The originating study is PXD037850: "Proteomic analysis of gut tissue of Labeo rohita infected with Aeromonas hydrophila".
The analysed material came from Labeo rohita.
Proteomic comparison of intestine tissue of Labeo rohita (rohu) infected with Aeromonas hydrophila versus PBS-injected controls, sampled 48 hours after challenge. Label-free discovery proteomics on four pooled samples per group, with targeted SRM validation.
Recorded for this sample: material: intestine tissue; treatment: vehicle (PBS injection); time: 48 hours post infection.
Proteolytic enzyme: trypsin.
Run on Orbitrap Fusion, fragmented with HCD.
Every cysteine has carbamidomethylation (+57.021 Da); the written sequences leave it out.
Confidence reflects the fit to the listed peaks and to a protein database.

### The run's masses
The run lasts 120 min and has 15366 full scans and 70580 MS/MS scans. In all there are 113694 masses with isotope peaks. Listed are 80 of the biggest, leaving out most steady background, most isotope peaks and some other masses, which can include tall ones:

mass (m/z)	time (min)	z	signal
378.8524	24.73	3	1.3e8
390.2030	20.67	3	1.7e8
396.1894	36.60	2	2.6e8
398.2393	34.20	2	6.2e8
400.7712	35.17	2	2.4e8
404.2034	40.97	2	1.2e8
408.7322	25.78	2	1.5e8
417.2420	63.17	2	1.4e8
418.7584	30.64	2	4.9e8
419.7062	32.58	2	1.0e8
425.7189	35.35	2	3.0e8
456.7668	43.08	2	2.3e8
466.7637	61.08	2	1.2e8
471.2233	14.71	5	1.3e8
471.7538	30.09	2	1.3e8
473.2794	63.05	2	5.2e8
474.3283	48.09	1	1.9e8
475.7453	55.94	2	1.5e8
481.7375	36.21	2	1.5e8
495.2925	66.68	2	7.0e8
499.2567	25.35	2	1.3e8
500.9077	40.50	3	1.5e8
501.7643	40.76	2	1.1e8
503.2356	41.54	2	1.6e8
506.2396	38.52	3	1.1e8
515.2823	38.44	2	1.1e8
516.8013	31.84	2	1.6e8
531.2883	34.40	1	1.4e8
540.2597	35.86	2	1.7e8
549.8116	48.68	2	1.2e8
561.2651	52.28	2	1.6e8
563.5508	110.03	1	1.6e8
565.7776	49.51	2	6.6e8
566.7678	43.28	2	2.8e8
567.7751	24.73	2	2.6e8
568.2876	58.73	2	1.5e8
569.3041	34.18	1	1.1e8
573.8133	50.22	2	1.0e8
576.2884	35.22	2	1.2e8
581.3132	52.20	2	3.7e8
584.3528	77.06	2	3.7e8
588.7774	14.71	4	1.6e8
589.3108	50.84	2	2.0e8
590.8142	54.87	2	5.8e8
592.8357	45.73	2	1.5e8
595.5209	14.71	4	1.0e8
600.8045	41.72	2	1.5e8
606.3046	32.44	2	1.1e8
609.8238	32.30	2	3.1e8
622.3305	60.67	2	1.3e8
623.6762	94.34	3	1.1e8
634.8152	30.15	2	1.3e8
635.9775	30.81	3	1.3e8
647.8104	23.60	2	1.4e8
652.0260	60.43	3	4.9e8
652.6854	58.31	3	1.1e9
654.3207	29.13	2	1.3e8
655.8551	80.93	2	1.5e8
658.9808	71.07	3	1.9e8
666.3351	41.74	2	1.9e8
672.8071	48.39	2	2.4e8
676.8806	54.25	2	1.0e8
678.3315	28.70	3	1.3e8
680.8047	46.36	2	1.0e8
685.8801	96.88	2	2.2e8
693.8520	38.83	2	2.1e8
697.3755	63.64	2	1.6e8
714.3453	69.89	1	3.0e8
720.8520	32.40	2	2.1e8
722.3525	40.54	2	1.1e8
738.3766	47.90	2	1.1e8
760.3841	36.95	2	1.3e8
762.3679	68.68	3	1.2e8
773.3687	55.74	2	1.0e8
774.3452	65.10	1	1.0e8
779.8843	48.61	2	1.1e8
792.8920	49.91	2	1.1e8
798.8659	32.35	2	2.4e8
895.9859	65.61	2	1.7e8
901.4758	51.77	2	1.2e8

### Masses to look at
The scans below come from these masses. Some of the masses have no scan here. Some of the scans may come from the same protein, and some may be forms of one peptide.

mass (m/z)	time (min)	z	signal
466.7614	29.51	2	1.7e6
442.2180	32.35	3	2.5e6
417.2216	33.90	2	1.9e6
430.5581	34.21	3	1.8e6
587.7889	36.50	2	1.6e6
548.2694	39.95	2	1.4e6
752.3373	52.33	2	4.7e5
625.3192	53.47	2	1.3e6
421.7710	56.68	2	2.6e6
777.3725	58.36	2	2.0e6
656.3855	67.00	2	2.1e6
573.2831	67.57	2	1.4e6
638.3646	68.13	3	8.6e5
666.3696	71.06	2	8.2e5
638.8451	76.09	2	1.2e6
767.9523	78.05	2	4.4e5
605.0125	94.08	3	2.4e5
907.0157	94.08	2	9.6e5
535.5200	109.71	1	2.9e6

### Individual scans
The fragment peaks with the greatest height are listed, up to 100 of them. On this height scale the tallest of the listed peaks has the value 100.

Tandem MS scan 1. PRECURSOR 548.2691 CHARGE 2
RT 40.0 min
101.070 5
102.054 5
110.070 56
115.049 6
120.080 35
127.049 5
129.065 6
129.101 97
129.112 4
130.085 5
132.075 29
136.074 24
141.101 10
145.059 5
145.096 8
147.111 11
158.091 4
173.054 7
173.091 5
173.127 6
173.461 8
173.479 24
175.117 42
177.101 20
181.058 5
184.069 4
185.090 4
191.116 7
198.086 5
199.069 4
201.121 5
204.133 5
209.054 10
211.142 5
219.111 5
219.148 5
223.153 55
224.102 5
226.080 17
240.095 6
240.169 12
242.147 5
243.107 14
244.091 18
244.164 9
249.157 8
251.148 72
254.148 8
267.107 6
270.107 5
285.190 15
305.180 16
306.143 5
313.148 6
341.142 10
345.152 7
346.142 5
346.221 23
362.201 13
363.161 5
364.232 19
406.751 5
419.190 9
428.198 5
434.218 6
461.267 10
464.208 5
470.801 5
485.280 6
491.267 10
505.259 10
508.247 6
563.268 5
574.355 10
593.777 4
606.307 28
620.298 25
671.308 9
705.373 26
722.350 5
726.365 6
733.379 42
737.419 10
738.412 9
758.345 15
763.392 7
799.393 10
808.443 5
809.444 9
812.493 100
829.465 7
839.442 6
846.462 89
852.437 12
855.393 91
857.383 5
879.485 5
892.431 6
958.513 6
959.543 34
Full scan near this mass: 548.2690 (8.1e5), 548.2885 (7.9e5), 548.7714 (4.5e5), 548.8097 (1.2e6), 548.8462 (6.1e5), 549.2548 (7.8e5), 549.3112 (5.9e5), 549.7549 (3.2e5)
First choice: GDAFVTAETGK
Probability: 0.90
Lower-ranked matches: n/a
Protein: Proliferation-associated protein 2G4 (H4Q32_015728, A0ABQ8LIE6)
Matched peaks:
102.054 Imm-E
120.080 Imm-F
129.101 y1-H2O
130.085 y1-NH3
145.059 a2
147.111 y1
173.054 b2
204.133 y2
226.080 b3-H2O
244.091 b3
305.180 y3
434.218 y4
505.259 y5
606.307 y6
705.373 y7
852.437 y8
Looks chimeric with: HLIIGVSSDR, 2+, precursor 548.81. Ions: y1 175.117, b2 251.148, b3 364.232, y4 464.208, y6 620.298, y7 733.379, y8 846.462, y9 959.543

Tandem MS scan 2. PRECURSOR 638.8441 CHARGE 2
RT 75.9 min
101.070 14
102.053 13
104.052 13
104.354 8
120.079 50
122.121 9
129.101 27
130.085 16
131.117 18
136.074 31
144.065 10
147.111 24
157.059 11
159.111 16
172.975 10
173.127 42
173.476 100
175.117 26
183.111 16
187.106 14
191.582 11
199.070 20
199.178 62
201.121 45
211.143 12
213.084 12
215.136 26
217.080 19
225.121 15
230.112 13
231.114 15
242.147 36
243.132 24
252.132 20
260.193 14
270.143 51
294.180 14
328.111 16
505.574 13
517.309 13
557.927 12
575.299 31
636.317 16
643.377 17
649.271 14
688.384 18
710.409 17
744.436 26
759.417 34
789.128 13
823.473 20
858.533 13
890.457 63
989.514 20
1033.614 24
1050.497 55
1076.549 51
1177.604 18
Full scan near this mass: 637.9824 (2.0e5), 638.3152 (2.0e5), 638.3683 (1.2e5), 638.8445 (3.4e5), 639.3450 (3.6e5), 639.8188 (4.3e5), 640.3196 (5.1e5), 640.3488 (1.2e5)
First choice: VTSVMAIADELK
Probability: 0.99
Lower-ranked matches: n/a
Protein: WD repeat-containing 47-like protein (ROHU_012708, A0A498LAM7)
Matched peaks:
102.053 Imm-E
104.052 Imm-M
129.101 y1-H2O
130.085 y1-NH3
147.111 y1
173.127 a2
183.111 b2-H2O
201.121 b2
260.193 y2
270.143 b3-H2O
575.299 y5
688.384 y6
759.417 y7
890.457 y8
989.514 y9
1076.549 y10
1177.604 y11

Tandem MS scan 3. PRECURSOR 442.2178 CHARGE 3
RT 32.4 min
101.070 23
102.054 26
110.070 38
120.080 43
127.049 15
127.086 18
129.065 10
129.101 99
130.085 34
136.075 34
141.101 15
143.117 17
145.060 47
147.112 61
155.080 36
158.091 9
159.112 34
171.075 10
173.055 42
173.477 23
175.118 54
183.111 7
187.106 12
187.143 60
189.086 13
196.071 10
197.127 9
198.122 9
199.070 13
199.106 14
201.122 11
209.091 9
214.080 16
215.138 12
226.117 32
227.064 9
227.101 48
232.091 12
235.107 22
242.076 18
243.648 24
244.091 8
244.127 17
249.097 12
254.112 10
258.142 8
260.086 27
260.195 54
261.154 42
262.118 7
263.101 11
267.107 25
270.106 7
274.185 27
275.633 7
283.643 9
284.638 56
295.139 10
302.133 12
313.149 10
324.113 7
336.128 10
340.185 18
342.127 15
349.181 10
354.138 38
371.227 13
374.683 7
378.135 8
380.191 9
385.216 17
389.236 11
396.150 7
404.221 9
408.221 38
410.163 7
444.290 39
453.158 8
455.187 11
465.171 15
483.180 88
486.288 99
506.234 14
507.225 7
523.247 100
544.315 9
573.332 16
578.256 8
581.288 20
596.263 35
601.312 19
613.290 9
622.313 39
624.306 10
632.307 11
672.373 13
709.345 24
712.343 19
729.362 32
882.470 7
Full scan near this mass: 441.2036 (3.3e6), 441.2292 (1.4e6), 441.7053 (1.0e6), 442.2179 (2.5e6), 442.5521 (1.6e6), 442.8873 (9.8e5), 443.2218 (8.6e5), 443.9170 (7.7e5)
First choice: SEHEIQDPELK
Probability: 0.99
Lower-ranked matches: n/a
Protein: Proliferation-associated protein 2G4 (H4Q32_015728, A0ABQ8LIE6)
Matched peaks:
101.070 Imm-Q
102.054 Imm-E
110.070 Imm-H
129.101 y1-H2O
130.085 y1-NH3
147.112 y1
189.086 a2
199.070 b2-H2O
243.648 y4^2
260.195 y2
336.128 b3-H2O
340.185 internal PEL
342.127 internal DPE
354.138 b3
371.227 y3-H2O
378.135 internal EHE-H2O
380.191 internal HEI
389.236 y3
396.150 internal EHE
455.187 a4
465.171 b4-H2O
483.180 b4
486.288 y4
578.256 b5-H2O
596.263 b5
601.312 y5
712.343 y6-NH3
Looks chimeric with: DGSVDFNK, 2+, precursor 441.20. Ions: b2 173.055, b3 260.086, y2 261.154, y3 408.221, y4 523.247, y5 622.313, y6 709.345

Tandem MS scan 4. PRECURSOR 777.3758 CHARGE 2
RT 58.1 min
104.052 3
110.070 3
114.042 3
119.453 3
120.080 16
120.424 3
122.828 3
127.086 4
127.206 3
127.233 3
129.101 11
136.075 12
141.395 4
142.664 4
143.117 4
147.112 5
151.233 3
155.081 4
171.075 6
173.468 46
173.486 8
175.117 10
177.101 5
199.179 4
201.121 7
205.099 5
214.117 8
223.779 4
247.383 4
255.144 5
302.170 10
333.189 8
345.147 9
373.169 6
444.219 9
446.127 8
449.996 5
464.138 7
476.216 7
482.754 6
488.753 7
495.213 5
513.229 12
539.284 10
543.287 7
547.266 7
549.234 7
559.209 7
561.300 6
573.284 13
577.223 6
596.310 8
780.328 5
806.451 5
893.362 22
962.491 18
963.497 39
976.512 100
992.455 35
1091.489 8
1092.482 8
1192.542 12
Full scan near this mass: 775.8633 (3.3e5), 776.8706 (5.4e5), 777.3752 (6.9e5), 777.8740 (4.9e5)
First choice: VGGFTVVCADAEEAK picked at isotope +1
Probability: 0.90
Lower-ranked matches: n/a
Protein: Aspartate aminotransferase (ROHU_004530, A0A498MQJ7)
Matched peaks:
120.080 Imm-F
129.101 a2
147.112 y1
201.121 y2-NH3
214.117 b3
444.219 b5-H2O
543.287 b6-H2O
547.266 y5
561.300 b6
893.362 y8
1091.489 y10
1192.542 y11

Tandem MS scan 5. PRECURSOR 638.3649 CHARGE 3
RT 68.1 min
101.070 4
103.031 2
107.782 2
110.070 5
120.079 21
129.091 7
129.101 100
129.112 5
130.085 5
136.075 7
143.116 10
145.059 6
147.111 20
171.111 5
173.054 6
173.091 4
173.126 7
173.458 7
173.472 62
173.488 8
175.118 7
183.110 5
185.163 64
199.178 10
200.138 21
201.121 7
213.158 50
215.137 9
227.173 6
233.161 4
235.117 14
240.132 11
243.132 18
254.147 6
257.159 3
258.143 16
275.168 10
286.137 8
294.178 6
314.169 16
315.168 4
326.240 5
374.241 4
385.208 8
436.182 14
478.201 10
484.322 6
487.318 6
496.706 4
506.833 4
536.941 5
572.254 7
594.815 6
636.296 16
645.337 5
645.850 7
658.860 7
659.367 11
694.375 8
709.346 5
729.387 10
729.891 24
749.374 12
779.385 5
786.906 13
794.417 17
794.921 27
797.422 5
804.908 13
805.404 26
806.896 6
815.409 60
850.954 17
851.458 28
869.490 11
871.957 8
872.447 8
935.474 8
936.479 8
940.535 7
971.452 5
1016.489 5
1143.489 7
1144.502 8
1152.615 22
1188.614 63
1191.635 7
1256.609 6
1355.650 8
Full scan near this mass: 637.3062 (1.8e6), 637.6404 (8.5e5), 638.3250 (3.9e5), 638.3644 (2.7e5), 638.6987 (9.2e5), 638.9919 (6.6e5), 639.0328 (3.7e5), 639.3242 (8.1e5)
First choice: VLIEAAKPGVSVLSLCEK
Probability: 0.99
Lower-ranked matches: n/a
Protein: Proliferation-associated protein 2G4 (H4Q32_015728, A0ABQ8LIE6)
Matched peaks:
129.101 y1-H2O
130.085 y1-NH3
147.111 y1
185.163 a2
213.158 b2
254.147 internal PGV
258.143 y2-H2O
314.169 internal IEA
326.240 b3
436.182 y3
594.815 y11^2
636.296 y5
658.860 y12^2
659.367 y12^2 isotope
694.375 y13^2
729.891 y14^2
749.374 y6
794.417 y15^2
794.921 y15^2 isotope
850.954 y16^2
851.458 y16^2 isotope
935.474 y8
936.479 y8 isotope
1188.614 y11
Looks chimeric with: DGLGDAPHPDAPGLDLVQK, 3+, precursor 638.99. Ions: b2 173.054, y2 275.168, b3 286.137, y4 487.318, y9 940.535, b12 1143.489, y11 1152.615

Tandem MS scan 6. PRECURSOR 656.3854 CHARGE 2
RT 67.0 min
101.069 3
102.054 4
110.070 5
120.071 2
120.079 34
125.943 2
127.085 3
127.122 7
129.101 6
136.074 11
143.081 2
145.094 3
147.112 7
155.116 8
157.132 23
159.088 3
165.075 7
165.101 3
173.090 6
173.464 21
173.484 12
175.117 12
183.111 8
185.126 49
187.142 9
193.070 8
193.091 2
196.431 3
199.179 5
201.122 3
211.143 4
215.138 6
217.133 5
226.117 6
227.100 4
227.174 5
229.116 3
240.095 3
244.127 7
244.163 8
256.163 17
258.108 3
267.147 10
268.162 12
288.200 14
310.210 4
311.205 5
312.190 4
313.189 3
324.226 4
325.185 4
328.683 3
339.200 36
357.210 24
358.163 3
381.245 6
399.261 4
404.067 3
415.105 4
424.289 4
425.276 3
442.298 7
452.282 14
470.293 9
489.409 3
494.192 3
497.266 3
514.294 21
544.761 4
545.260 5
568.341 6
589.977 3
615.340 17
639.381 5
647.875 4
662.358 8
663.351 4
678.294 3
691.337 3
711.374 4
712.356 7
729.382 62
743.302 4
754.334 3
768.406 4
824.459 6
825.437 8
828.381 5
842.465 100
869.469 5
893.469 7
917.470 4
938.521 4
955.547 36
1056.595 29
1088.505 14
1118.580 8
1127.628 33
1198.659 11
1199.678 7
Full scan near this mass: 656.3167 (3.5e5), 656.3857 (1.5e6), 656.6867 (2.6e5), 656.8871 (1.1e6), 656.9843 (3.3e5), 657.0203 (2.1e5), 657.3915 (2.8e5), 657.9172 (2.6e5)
First choice: IAATILNTPELR
Probability: 0.99
Lower-ranked matches: n/a
Protein: Aspartate aminotransferase (ROHU_004530, A0A498MQJ7)
Matched peaks:
102.054 Imm-E
143.081 internal AA
145.094 internal AT-CO
157.132 a2
173.090 internal AT
175.117 y1
185.126 b2
187.142 internal TI-CO
199.179 internal IL-CO
215.138 internal TI
226.117 internal AAT-H2O
227.100 internal PE
227.174 internal IL
244.127 internal AAT
256.163 b3
288.200 y2
339.200 b4-H2O
357.210 b4
442.298 a5
452.282 b5-H2O
470.293 b5
497.266 y4-NH3
514.294 y4
615.340 y5
711.374 y6-H2O
712.356 y6-NH3
729.382 y6
824.459 y7-H2O
825.437 y7-NH3
842.465 y7
938.521 y8-NH3
955.547 y8
1056.595 y9
1127.628 y10
1198.659 y11

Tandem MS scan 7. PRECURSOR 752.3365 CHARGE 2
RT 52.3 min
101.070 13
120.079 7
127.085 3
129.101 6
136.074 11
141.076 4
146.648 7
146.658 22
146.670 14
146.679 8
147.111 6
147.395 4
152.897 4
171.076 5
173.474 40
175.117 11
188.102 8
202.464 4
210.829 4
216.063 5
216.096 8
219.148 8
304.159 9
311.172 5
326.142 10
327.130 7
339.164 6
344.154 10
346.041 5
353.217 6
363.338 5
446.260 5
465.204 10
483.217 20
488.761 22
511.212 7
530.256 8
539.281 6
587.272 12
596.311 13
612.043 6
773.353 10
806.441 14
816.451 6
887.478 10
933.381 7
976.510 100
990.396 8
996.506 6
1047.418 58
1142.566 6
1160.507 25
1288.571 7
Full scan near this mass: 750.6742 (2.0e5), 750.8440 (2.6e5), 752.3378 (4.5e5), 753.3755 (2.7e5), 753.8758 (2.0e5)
First choice: NTQLGGCWGPEER
Probability: 0.99
Lower-ranked matches: n/a
Protein: Galectin (ROHU_030603, A0A498LH57)
Matched peaks:
101.070 Imm-Q
175.117 y1
188.102 a2
216.096 b2
304.159 y2
326.142 b3-H2O
327.130 b3-NH3
344.154 b3
530.256 y4
587.272 y5
773.353 y6
933.381 y7
990.396 y8
1047.418 y9
1160.507 y10
1288.571 y11

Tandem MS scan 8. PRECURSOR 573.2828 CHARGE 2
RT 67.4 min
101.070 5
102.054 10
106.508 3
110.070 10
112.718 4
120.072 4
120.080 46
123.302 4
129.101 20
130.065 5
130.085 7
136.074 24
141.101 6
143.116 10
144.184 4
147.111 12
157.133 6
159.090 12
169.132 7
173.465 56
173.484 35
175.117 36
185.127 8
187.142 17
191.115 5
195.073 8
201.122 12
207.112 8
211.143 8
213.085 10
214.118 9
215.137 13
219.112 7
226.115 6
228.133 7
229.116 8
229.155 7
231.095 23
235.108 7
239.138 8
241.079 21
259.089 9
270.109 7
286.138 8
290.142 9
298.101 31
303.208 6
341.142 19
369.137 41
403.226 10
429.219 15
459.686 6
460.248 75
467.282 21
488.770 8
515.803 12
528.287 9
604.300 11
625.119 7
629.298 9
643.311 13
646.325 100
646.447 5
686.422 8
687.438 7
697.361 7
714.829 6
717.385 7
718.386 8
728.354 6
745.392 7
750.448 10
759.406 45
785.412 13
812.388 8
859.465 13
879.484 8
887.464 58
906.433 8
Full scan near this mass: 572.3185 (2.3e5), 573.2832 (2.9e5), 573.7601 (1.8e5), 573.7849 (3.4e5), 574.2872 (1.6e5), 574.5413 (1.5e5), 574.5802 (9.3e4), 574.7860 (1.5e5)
First choice: EEGALWGLDR
Probability: 0.99
Lower-ranked matches: n/a
Protein: cAMP-dependent protein kinase type II-alpha regulatory subunit (H4Q32_007281, A0ABQ8MFG5)
Matched peaks:
102.054 a1
157.133 internal AL-CO
159.090 Imm-W
175.117 y1
185.127 internal AL
201.122 internal LD-CO
229.116 internal LD
231.095 a2
241.079 b2-H2O
259.089 b2
286.138 internal GLD
290.142 y2
298.101 b3-H2O
369.137 b4-H2O
403.226 y3
460.248 y4
629.298 y5-NH3
646.325 y5
759.406 y6
887.464 y8

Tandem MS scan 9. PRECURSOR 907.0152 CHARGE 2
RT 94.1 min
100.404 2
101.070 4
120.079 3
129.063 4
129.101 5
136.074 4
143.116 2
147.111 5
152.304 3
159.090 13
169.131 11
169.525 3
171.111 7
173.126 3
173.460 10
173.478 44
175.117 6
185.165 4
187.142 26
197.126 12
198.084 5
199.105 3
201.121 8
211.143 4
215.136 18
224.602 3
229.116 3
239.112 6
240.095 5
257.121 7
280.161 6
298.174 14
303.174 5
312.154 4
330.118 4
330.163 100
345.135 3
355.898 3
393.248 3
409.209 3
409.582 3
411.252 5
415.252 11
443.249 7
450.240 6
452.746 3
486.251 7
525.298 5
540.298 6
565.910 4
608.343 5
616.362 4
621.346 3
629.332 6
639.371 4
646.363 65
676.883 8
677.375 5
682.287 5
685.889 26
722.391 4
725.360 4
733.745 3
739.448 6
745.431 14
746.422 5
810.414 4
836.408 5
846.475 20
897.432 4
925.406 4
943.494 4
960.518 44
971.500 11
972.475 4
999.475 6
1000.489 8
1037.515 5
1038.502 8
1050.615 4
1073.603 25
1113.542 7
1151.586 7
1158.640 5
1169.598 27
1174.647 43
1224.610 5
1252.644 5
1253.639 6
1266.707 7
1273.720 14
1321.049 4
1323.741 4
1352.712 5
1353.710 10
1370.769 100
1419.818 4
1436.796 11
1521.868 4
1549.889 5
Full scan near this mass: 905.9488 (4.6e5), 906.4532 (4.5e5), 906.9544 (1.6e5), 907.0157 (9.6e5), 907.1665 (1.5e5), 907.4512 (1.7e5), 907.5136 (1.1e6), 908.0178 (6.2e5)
First choice: TLDLPVTLNTVPVFQR
Probability: 0.99
Lower-ranked matches: n/a
Protein: Neutral alpha-glucosidase C-like protein (ROHU_030050, A0A498LWU4)
Matched peaks:
101.070 Imm-Q
120.079 Imm-F
173.126 internal VT-CO
175.117 y1
187.142 a2
197.126 b2-H2O
201.121 internal VT
211.143 internal LP
215.136 b2
229.116 internal LD
280.161 internal PVT-H2O
298.174 internal PVT
303.174 y2
312.154 b3-H2O
330.163 b3
415.252 a4
443.249 b4
450.240 y3
525.298 internal PVTLN
540.298 b5
629.332 y5-NH3
639.371 b6
646.363 y5
676.883 y12-H2O^2
677.375 y12-NH3^2
685.889 y12^2
745.431 y6
846.475 y7
943.494 y8-NH3
960.518 y8
1073.603 y9
1174.647 y10
1273.720 y11
1370.769 y12

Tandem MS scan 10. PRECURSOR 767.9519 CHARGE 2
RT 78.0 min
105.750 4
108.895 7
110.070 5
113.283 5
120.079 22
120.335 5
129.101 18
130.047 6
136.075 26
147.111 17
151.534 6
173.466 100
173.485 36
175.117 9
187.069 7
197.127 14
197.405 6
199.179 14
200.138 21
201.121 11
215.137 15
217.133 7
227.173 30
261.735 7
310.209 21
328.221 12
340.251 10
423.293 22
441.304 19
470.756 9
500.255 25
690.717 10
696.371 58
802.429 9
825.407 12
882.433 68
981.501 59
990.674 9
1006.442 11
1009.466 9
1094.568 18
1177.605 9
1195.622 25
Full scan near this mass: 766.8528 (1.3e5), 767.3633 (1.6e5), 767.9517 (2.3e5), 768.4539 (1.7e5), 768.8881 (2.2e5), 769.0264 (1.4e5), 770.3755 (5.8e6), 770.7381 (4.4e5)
First choice: LLITIVGEPVPGGNR
Probability: 0.99
Lower-ranked matches: n/a
Protein: Galectin (ROHU_030603, A0A498LH57)
Matched peaks:
175.117 y1
187.069 internal GE
197.127 internal PV
199.179 a2
215.137 internal IT
227.173 b2
310.209 internal LIT-H2O
328.221 internal LIT
340.251 b3
423.293 b4-H2O
441.304 b4
500.255 y5
696.371 y7
825.407 y8
882.433 y9
981.501 y10
1195.622 y12

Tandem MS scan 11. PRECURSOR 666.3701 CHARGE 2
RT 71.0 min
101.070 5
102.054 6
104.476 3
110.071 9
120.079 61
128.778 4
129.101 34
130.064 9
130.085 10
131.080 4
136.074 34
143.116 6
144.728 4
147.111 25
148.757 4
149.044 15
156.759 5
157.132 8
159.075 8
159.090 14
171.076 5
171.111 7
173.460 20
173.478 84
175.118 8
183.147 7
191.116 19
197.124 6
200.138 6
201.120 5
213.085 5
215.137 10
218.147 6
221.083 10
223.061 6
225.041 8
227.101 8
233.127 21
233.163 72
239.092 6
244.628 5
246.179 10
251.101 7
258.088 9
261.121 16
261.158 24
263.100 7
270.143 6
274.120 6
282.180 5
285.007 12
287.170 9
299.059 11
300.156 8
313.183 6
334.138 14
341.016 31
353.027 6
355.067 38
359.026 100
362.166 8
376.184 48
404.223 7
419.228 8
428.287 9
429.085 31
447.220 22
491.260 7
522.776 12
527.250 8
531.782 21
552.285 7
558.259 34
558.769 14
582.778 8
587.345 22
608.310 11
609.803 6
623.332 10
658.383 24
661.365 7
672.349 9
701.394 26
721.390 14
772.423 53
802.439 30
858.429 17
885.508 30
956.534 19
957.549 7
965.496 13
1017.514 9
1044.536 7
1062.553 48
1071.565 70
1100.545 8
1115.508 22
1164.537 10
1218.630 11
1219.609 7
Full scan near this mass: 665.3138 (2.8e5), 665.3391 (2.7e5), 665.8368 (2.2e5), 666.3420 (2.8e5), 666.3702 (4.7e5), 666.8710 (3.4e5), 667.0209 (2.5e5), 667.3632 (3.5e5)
First choice: LFDALNAGGNIVK
Probability: 0.99
Lower-ranked matches: n/a
Protein: WD repeat-containing 47-like protein (ROHU_012708, A0A498LAM7)
Matched peaks:
120.079 Imm-F
129.101 y1-H2O
130.085 y1-NH3
147.111 y1
233.163 a2
246.179 y2
261.158 b2
334.138 internal FDA
376.184 b3
419.228 a4
447.220 b4
587.345 y6
658.383 y7
772.423 y8
885.508 y9
1071.565 y11
1218.630 y12

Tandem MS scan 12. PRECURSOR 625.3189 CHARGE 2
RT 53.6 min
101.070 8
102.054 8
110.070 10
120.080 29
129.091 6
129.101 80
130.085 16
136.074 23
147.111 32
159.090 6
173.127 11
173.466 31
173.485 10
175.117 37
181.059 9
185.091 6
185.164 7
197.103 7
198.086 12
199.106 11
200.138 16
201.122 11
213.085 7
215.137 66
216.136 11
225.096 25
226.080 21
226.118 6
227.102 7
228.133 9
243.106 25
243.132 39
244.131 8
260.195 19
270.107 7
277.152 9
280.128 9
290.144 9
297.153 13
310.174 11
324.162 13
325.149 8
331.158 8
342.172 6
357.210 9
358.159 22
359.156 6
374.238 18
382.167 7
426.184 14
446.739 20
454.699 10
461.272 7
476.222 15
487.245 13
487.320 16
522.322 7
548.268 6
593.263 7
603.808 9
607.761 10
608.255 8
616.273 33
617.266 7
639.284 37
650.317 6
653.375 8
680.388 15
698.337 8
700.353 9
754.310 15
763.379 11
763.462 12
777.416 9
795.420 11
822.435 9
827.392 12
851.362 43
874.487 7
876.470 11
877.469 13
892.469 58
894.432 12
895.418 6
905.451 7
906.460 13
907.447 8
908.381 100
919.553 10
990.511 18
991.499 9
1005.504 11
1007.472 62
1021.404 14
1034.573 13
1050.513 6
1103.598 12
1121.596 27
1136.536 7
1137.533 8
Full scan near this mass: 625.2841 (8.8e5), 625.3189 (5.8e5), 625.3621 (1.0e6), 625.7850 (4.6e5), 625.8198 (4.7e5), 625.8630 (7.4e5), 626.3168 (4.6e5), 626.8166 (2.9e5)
First choice: LEDPDGTVLYK
Probability: 0.99
Lower-ranked matches: n/a
Protein: Transmembrane emp24 domain-containing protein 7 (H4Q32_007632, A0ABQ8MGB0)
Matched peaks:
102.054 Imm-E
129.101 y1-H2O
130.085 y1-NH3
136.074 Imm-Y
147.111 y1
215.137 a2
243.132 b2
270.107 internal PDG
310.174 y2
358.159 b3
446.739 y8^2
522.322 y4
680.388 y6
777.416 y7-H2O
795.420 y7
892.469 y8
1136.536 y10
1137.533 y10 isotope

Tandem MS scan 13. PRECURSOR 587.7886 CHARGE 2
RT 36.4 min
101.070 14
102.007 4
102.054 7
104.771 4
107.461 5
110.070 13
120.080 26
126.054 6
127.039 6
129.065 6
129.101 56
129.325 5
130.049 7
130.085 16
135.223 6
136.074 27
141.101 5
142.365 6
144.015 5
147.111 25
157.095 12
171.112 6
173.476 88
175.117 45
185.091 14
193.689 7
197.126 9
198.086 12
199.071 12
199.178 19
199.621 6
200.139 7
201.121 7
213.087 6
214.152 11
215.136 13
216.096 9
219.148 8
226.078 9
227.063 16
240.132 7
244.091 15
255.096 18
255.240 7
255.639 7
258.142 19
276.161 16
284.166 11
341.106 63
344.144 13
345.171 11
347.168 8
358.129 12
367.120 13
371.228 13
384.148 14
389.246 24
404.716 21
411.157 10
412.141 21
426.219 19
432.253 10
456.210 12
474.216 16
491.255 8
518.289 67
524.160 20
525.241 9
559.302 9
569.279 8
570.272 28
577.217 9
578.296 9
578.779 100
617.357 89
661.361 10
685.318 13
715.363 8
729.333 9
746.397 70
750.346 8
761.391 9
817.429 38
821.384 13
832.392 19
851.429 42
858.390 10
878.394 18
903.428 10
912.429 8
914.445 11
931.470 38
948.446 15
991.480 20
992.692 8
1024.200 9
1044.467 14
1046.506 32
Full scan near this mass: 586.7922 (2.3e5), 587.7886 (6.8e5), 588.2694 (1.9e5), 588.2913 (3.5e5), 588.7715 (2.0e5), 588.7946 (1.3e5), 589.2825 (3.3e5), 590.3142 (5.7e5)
First choice: QDNAEVEITR
Probability: 0.99
Lower-ranked matches: n/a
Protein: cAMP-dependent protein kinase type II-alpha regulatory subunit (H4Q32_007281, A0ABQ8MFG5)
Matched peaks:
101.070 a1
102.054 Imm-E
175.117 y1
216.096 a2
226.078 b2-H2O
227.063 b2-NH3
244.091 b2
276.161 y2
341.106 b3-NH3
358.129 b3
389.246 y3
411.157 b4-H2O
412.141 b4-NH3
518.289 y4
578.779 p-H2O^2
617.357 y5
746.397 y6
817.429 y7
914.445 y8-NH3
931.470 y8
1046.506 y9

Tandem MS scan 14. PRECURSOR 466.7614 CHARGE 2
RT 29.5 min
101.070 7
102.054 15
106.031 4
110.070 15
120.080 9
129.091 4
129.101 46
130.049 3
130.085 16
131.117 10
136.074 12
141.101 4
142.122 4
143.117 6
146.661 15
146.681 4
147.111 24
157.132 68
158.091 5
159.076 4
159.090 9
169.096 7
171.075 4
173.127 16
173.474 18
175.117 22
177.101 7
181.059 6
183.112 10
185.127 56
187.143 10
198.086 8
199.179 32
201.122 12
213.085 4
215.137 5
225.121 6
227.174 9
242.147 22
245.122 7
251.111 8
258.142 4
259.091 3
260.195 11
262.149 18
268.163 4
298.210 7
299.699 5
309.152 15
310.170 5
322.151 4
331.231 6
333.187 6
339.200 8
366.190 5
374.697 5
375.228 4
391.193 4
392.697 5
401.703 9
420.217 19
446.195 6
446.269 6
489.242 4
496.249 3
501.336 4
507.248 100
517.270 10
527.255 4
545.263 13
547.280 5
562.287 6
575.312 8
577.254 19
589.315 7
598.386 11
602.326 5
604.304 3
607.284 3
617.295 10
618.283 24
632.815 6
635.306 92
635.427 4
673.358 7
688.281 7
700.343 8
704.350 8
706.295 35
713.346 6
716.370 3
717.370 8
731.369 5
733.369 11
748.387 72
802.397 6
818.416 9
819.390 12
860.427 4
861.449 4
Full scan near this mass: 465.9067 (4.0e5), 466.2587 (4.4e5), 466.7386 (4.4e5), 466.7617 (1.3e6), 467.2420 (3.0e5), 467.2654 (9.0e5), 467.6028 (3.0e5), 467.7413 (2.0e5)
First choice: ALLQSSASR
Probability: 0.99
Lower-ranked matches: n/a
Protein: Proliferation-associated protein 2G4 (H4Q32_015728, A0ABQ8LIE6)
Matched peaks:
101.070 Imm-Q
157.132 a2
158.091 y1-NH3
159.076 internal SA
175.117 y1
185.127 b2
199.179 internal LL-CO
227.174 internal LL
242.147 internal LQ
245.122 y2-NH3
262.149 y2
298.210 b3
309.152 y6-H2O^2
333.187 y3
374.697 y7^2
420.217 y4
489.242 y5-H2O
507.248 y5
617.295 y6-H2O
618.283 y6-NH3
635.306 y6
731.369 y7-NH3
748.387 y7
Looks chimeric with: SRDSVKEPAVALK, 3+, precursor 467.27. Ions: y1 147.111, y2 260.195, y3 331.231, b4 446.195, y5 501.336, b5 545.263, y6 598.386, b6 673.358, b7 802.397

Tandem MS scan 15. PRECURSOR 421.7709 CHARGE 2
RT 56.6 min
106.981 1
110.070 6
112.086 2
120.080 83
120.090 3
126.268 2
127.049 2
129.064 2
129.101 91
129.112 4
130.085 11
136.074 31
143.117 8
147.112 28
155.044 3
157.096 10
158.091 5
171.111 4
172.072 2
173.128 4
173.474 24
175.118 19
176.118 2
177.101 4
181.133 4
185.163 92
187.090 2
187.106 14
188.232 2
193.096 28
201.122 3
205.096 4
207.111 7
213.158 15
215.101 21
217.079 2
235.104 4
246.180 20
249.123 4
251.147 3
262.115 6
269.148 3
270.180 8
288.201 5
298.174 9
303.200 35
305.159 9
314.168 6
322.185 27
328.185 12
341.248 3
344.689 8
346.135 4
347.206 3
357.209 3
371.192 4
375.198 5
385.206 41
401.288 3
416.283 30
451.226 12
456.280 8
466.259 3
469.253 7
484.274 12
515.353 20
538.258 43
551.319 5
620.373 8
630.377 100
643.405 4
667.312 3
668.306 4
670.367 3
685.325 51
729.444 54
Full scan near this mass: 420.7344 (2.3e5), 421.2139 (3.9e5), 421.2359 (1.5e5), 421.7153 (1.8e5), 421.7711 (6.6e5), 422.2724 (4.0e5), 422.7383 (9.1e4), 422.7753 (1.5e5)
First choice: IVDVLGVK
Probability: 0.99
Lower-ranked matches: n/a
Protein: cAMP-dependent protein kinase type II-alpha regulatory subunit (H4Q32_007281, A0ABQ8MFG5)
Matched peaks:
129.101 y1-H2O
130.085 y1-NH3
147.112 y1
185.163 a2
213.158 b2
246.180 y2
270.180 internal VLG
303.200 y3
314.168 internal VDV
328.185 b3
385.206 internal DVLG
416.283 y4
515.353 y5
630.377 y6
729.444 y7

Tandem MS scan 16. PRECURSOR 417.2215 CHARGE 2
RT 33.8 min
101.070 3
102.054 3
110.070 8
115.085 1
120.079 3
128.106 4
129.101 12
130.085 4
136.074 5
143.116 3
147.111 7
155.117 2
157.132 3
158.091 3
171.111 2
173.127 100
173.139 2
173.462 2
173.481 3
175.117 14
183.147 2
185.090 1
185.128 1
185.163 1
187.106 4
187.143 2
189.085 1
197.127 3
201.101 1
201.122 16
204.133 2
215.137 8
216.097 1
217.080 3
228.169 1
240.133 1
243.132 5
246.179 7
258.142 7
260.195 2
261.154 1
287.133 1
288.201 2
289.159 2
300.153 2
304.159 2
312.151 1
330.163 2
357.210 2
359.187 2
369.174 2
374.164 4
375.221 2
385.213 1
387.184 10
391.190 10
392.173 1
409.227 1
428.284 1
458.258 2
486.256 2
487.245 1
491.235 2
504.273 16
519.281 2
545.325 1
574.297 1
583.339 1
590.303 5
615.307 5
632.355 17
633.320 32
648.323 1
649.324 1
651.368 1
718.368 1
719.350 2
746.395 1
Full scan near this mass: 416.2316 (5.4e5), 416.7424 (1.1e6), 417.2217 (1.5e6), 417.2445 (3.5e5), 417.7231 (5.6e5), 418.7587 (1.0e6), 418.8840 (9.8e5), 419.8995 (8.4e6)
First choice: SLEISER
Probability: 0.95
Lower-ranked matches: n/a
Protein: cAMP-dependent protein kinase type II-alpha regulatory subunit (H4Q32_007281, A0ABQ8MFG5)
Matched peaks:
102.054 Imm-E
158.091 y1-NH3
173.127 a2
175.117 y1
189.085 internal SE-CO
201.122 b2
215.137 internal LE-CO
217.080 internal SE
243.132 internal LE
287.133 y2-NH3
304.159 y2
312.151 b3-H2O
330.163 b3
374.164 y3-NH3
391.190 y3
487.245 y4-NH3
504.273 y4
615.307 y5-H2O
633.320 y5
746.395 y6
Looks chimeric with: TVSGLEVK, 2+, precursor 416.74. Ions: y1 147.111, y2 246.179, y3 375.221, b5 458.258, y5 545.325, y6 632.355

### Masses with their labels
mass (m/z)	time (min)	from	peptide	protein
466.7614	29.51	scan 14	ALLQSSASR	Proliferation-associated protein 2G4 (A0ABQ8LIE6)
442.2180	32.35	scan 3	SEHEIQDPELK	Proliferation-associated protein 2G4 (A0ABQ8LIE6)
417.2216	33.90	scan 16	SLEISER	cAMP-dependent protein kinase type II-alpha regulatory subunit (A0ABQ8MFG5)
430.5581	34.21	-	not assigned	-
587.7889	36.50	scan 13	QDNAEVEITR	cAMP-dependent protein kinase type II-alpha regulatory subunit (A0ABQ8MFG5)
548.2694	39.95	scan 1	GDAFVTAETGK	Proliferation-associated protein 2G4 (A0ABQ8LIE6)
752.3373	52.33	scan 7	NTQLGGCWGPEER	Galectin (A0A498LH57)
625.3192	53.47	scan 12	LEDPDGTVLYK	Transmembrane emp24 domain-containing protein 7 (A0ABQ8MGB0)
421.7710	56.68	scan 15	IVDVLGVK	cAMP-dependent protein kinase type II-alpha regulatory subunit (A0ABQ8MFG5)
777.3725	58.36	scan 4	VGGFTVVCADAEEAK picked at isotope +1	Aspartate aminotransferase (A0A498MQJ7)
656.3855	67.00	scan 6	IAATILNTPELR	Aspartate aminotransferase (A0A498MQJ7)
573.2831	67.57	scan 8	EEGALWGLDR	cAMP-dependent protein kinase type II-alpha regulatory subunit (A0ABQ8MFG5)
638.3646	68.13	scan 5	VLIEAAKPGVSVLSLCEK	Proliferation-associated protein 2G4 (A0ABQ8LIE6)
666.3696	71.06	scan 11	LFDALNAGGNIVK	WD repeat-containing 47-like protein (A0A498LAM7)
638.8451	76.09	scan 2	VTSVMAIADELK	WD repeat-containing 47-like protein (A0A498LAM7)
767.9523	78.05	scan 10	LLITIVGEPVPGGNR	Galectin (A0A498LH57)
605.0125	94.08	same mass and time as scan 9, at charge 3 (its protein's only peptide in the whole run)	TLDLPVTLNTVPVFQR	Neutral alpha-glucosidase C-like protein (A0A498LWU4) (rests on one peptide)
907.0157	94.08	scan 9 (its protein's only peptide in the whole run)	TLDLPVTLNTVPVFQR	Neutral alpha-glucosidase C-like protein (A0A498LWU4) (rests on one peptide)
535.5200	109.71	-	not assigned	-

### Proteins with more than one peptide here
- Scans 1, 3, 5 and 14: 4 peptides of Proliferation-associated protein 2G4 (H4Q32_015728, A0ABQ8LIE6). These scans cover residues 34-62 and 345-364 of its 394 residues.
- Scans 2 and 11: 2 peptides of WD repeat-containing 47-like protein (ROHU_012708, A0A498LAM7). These scans cover residues 183-194 and 220-232 of its 277 residues.
- Scans 4 and 6: 2 peptides of Aspartate aminotransferase (ROHU_004530, A0A498MQJ7). These scans cover residues 266-280 and 304-315 of its 841 residues.
- Scans 7 and 10: 2 peptides of Galectin (ROHU_030603, A0A498LH57). These scans cover residues 263-277 and 304-316 of its 380 residues.
- Scans 8, 13, 15 and 16: 4 peptides of cAMP-dependent protein kinase type II-alpha regulatory subunit (H4Q32_007281, A0ABQ8MFG5). These scans cover residues 194-203, 233-239, 242-249 and 303-312 of its 384 residues.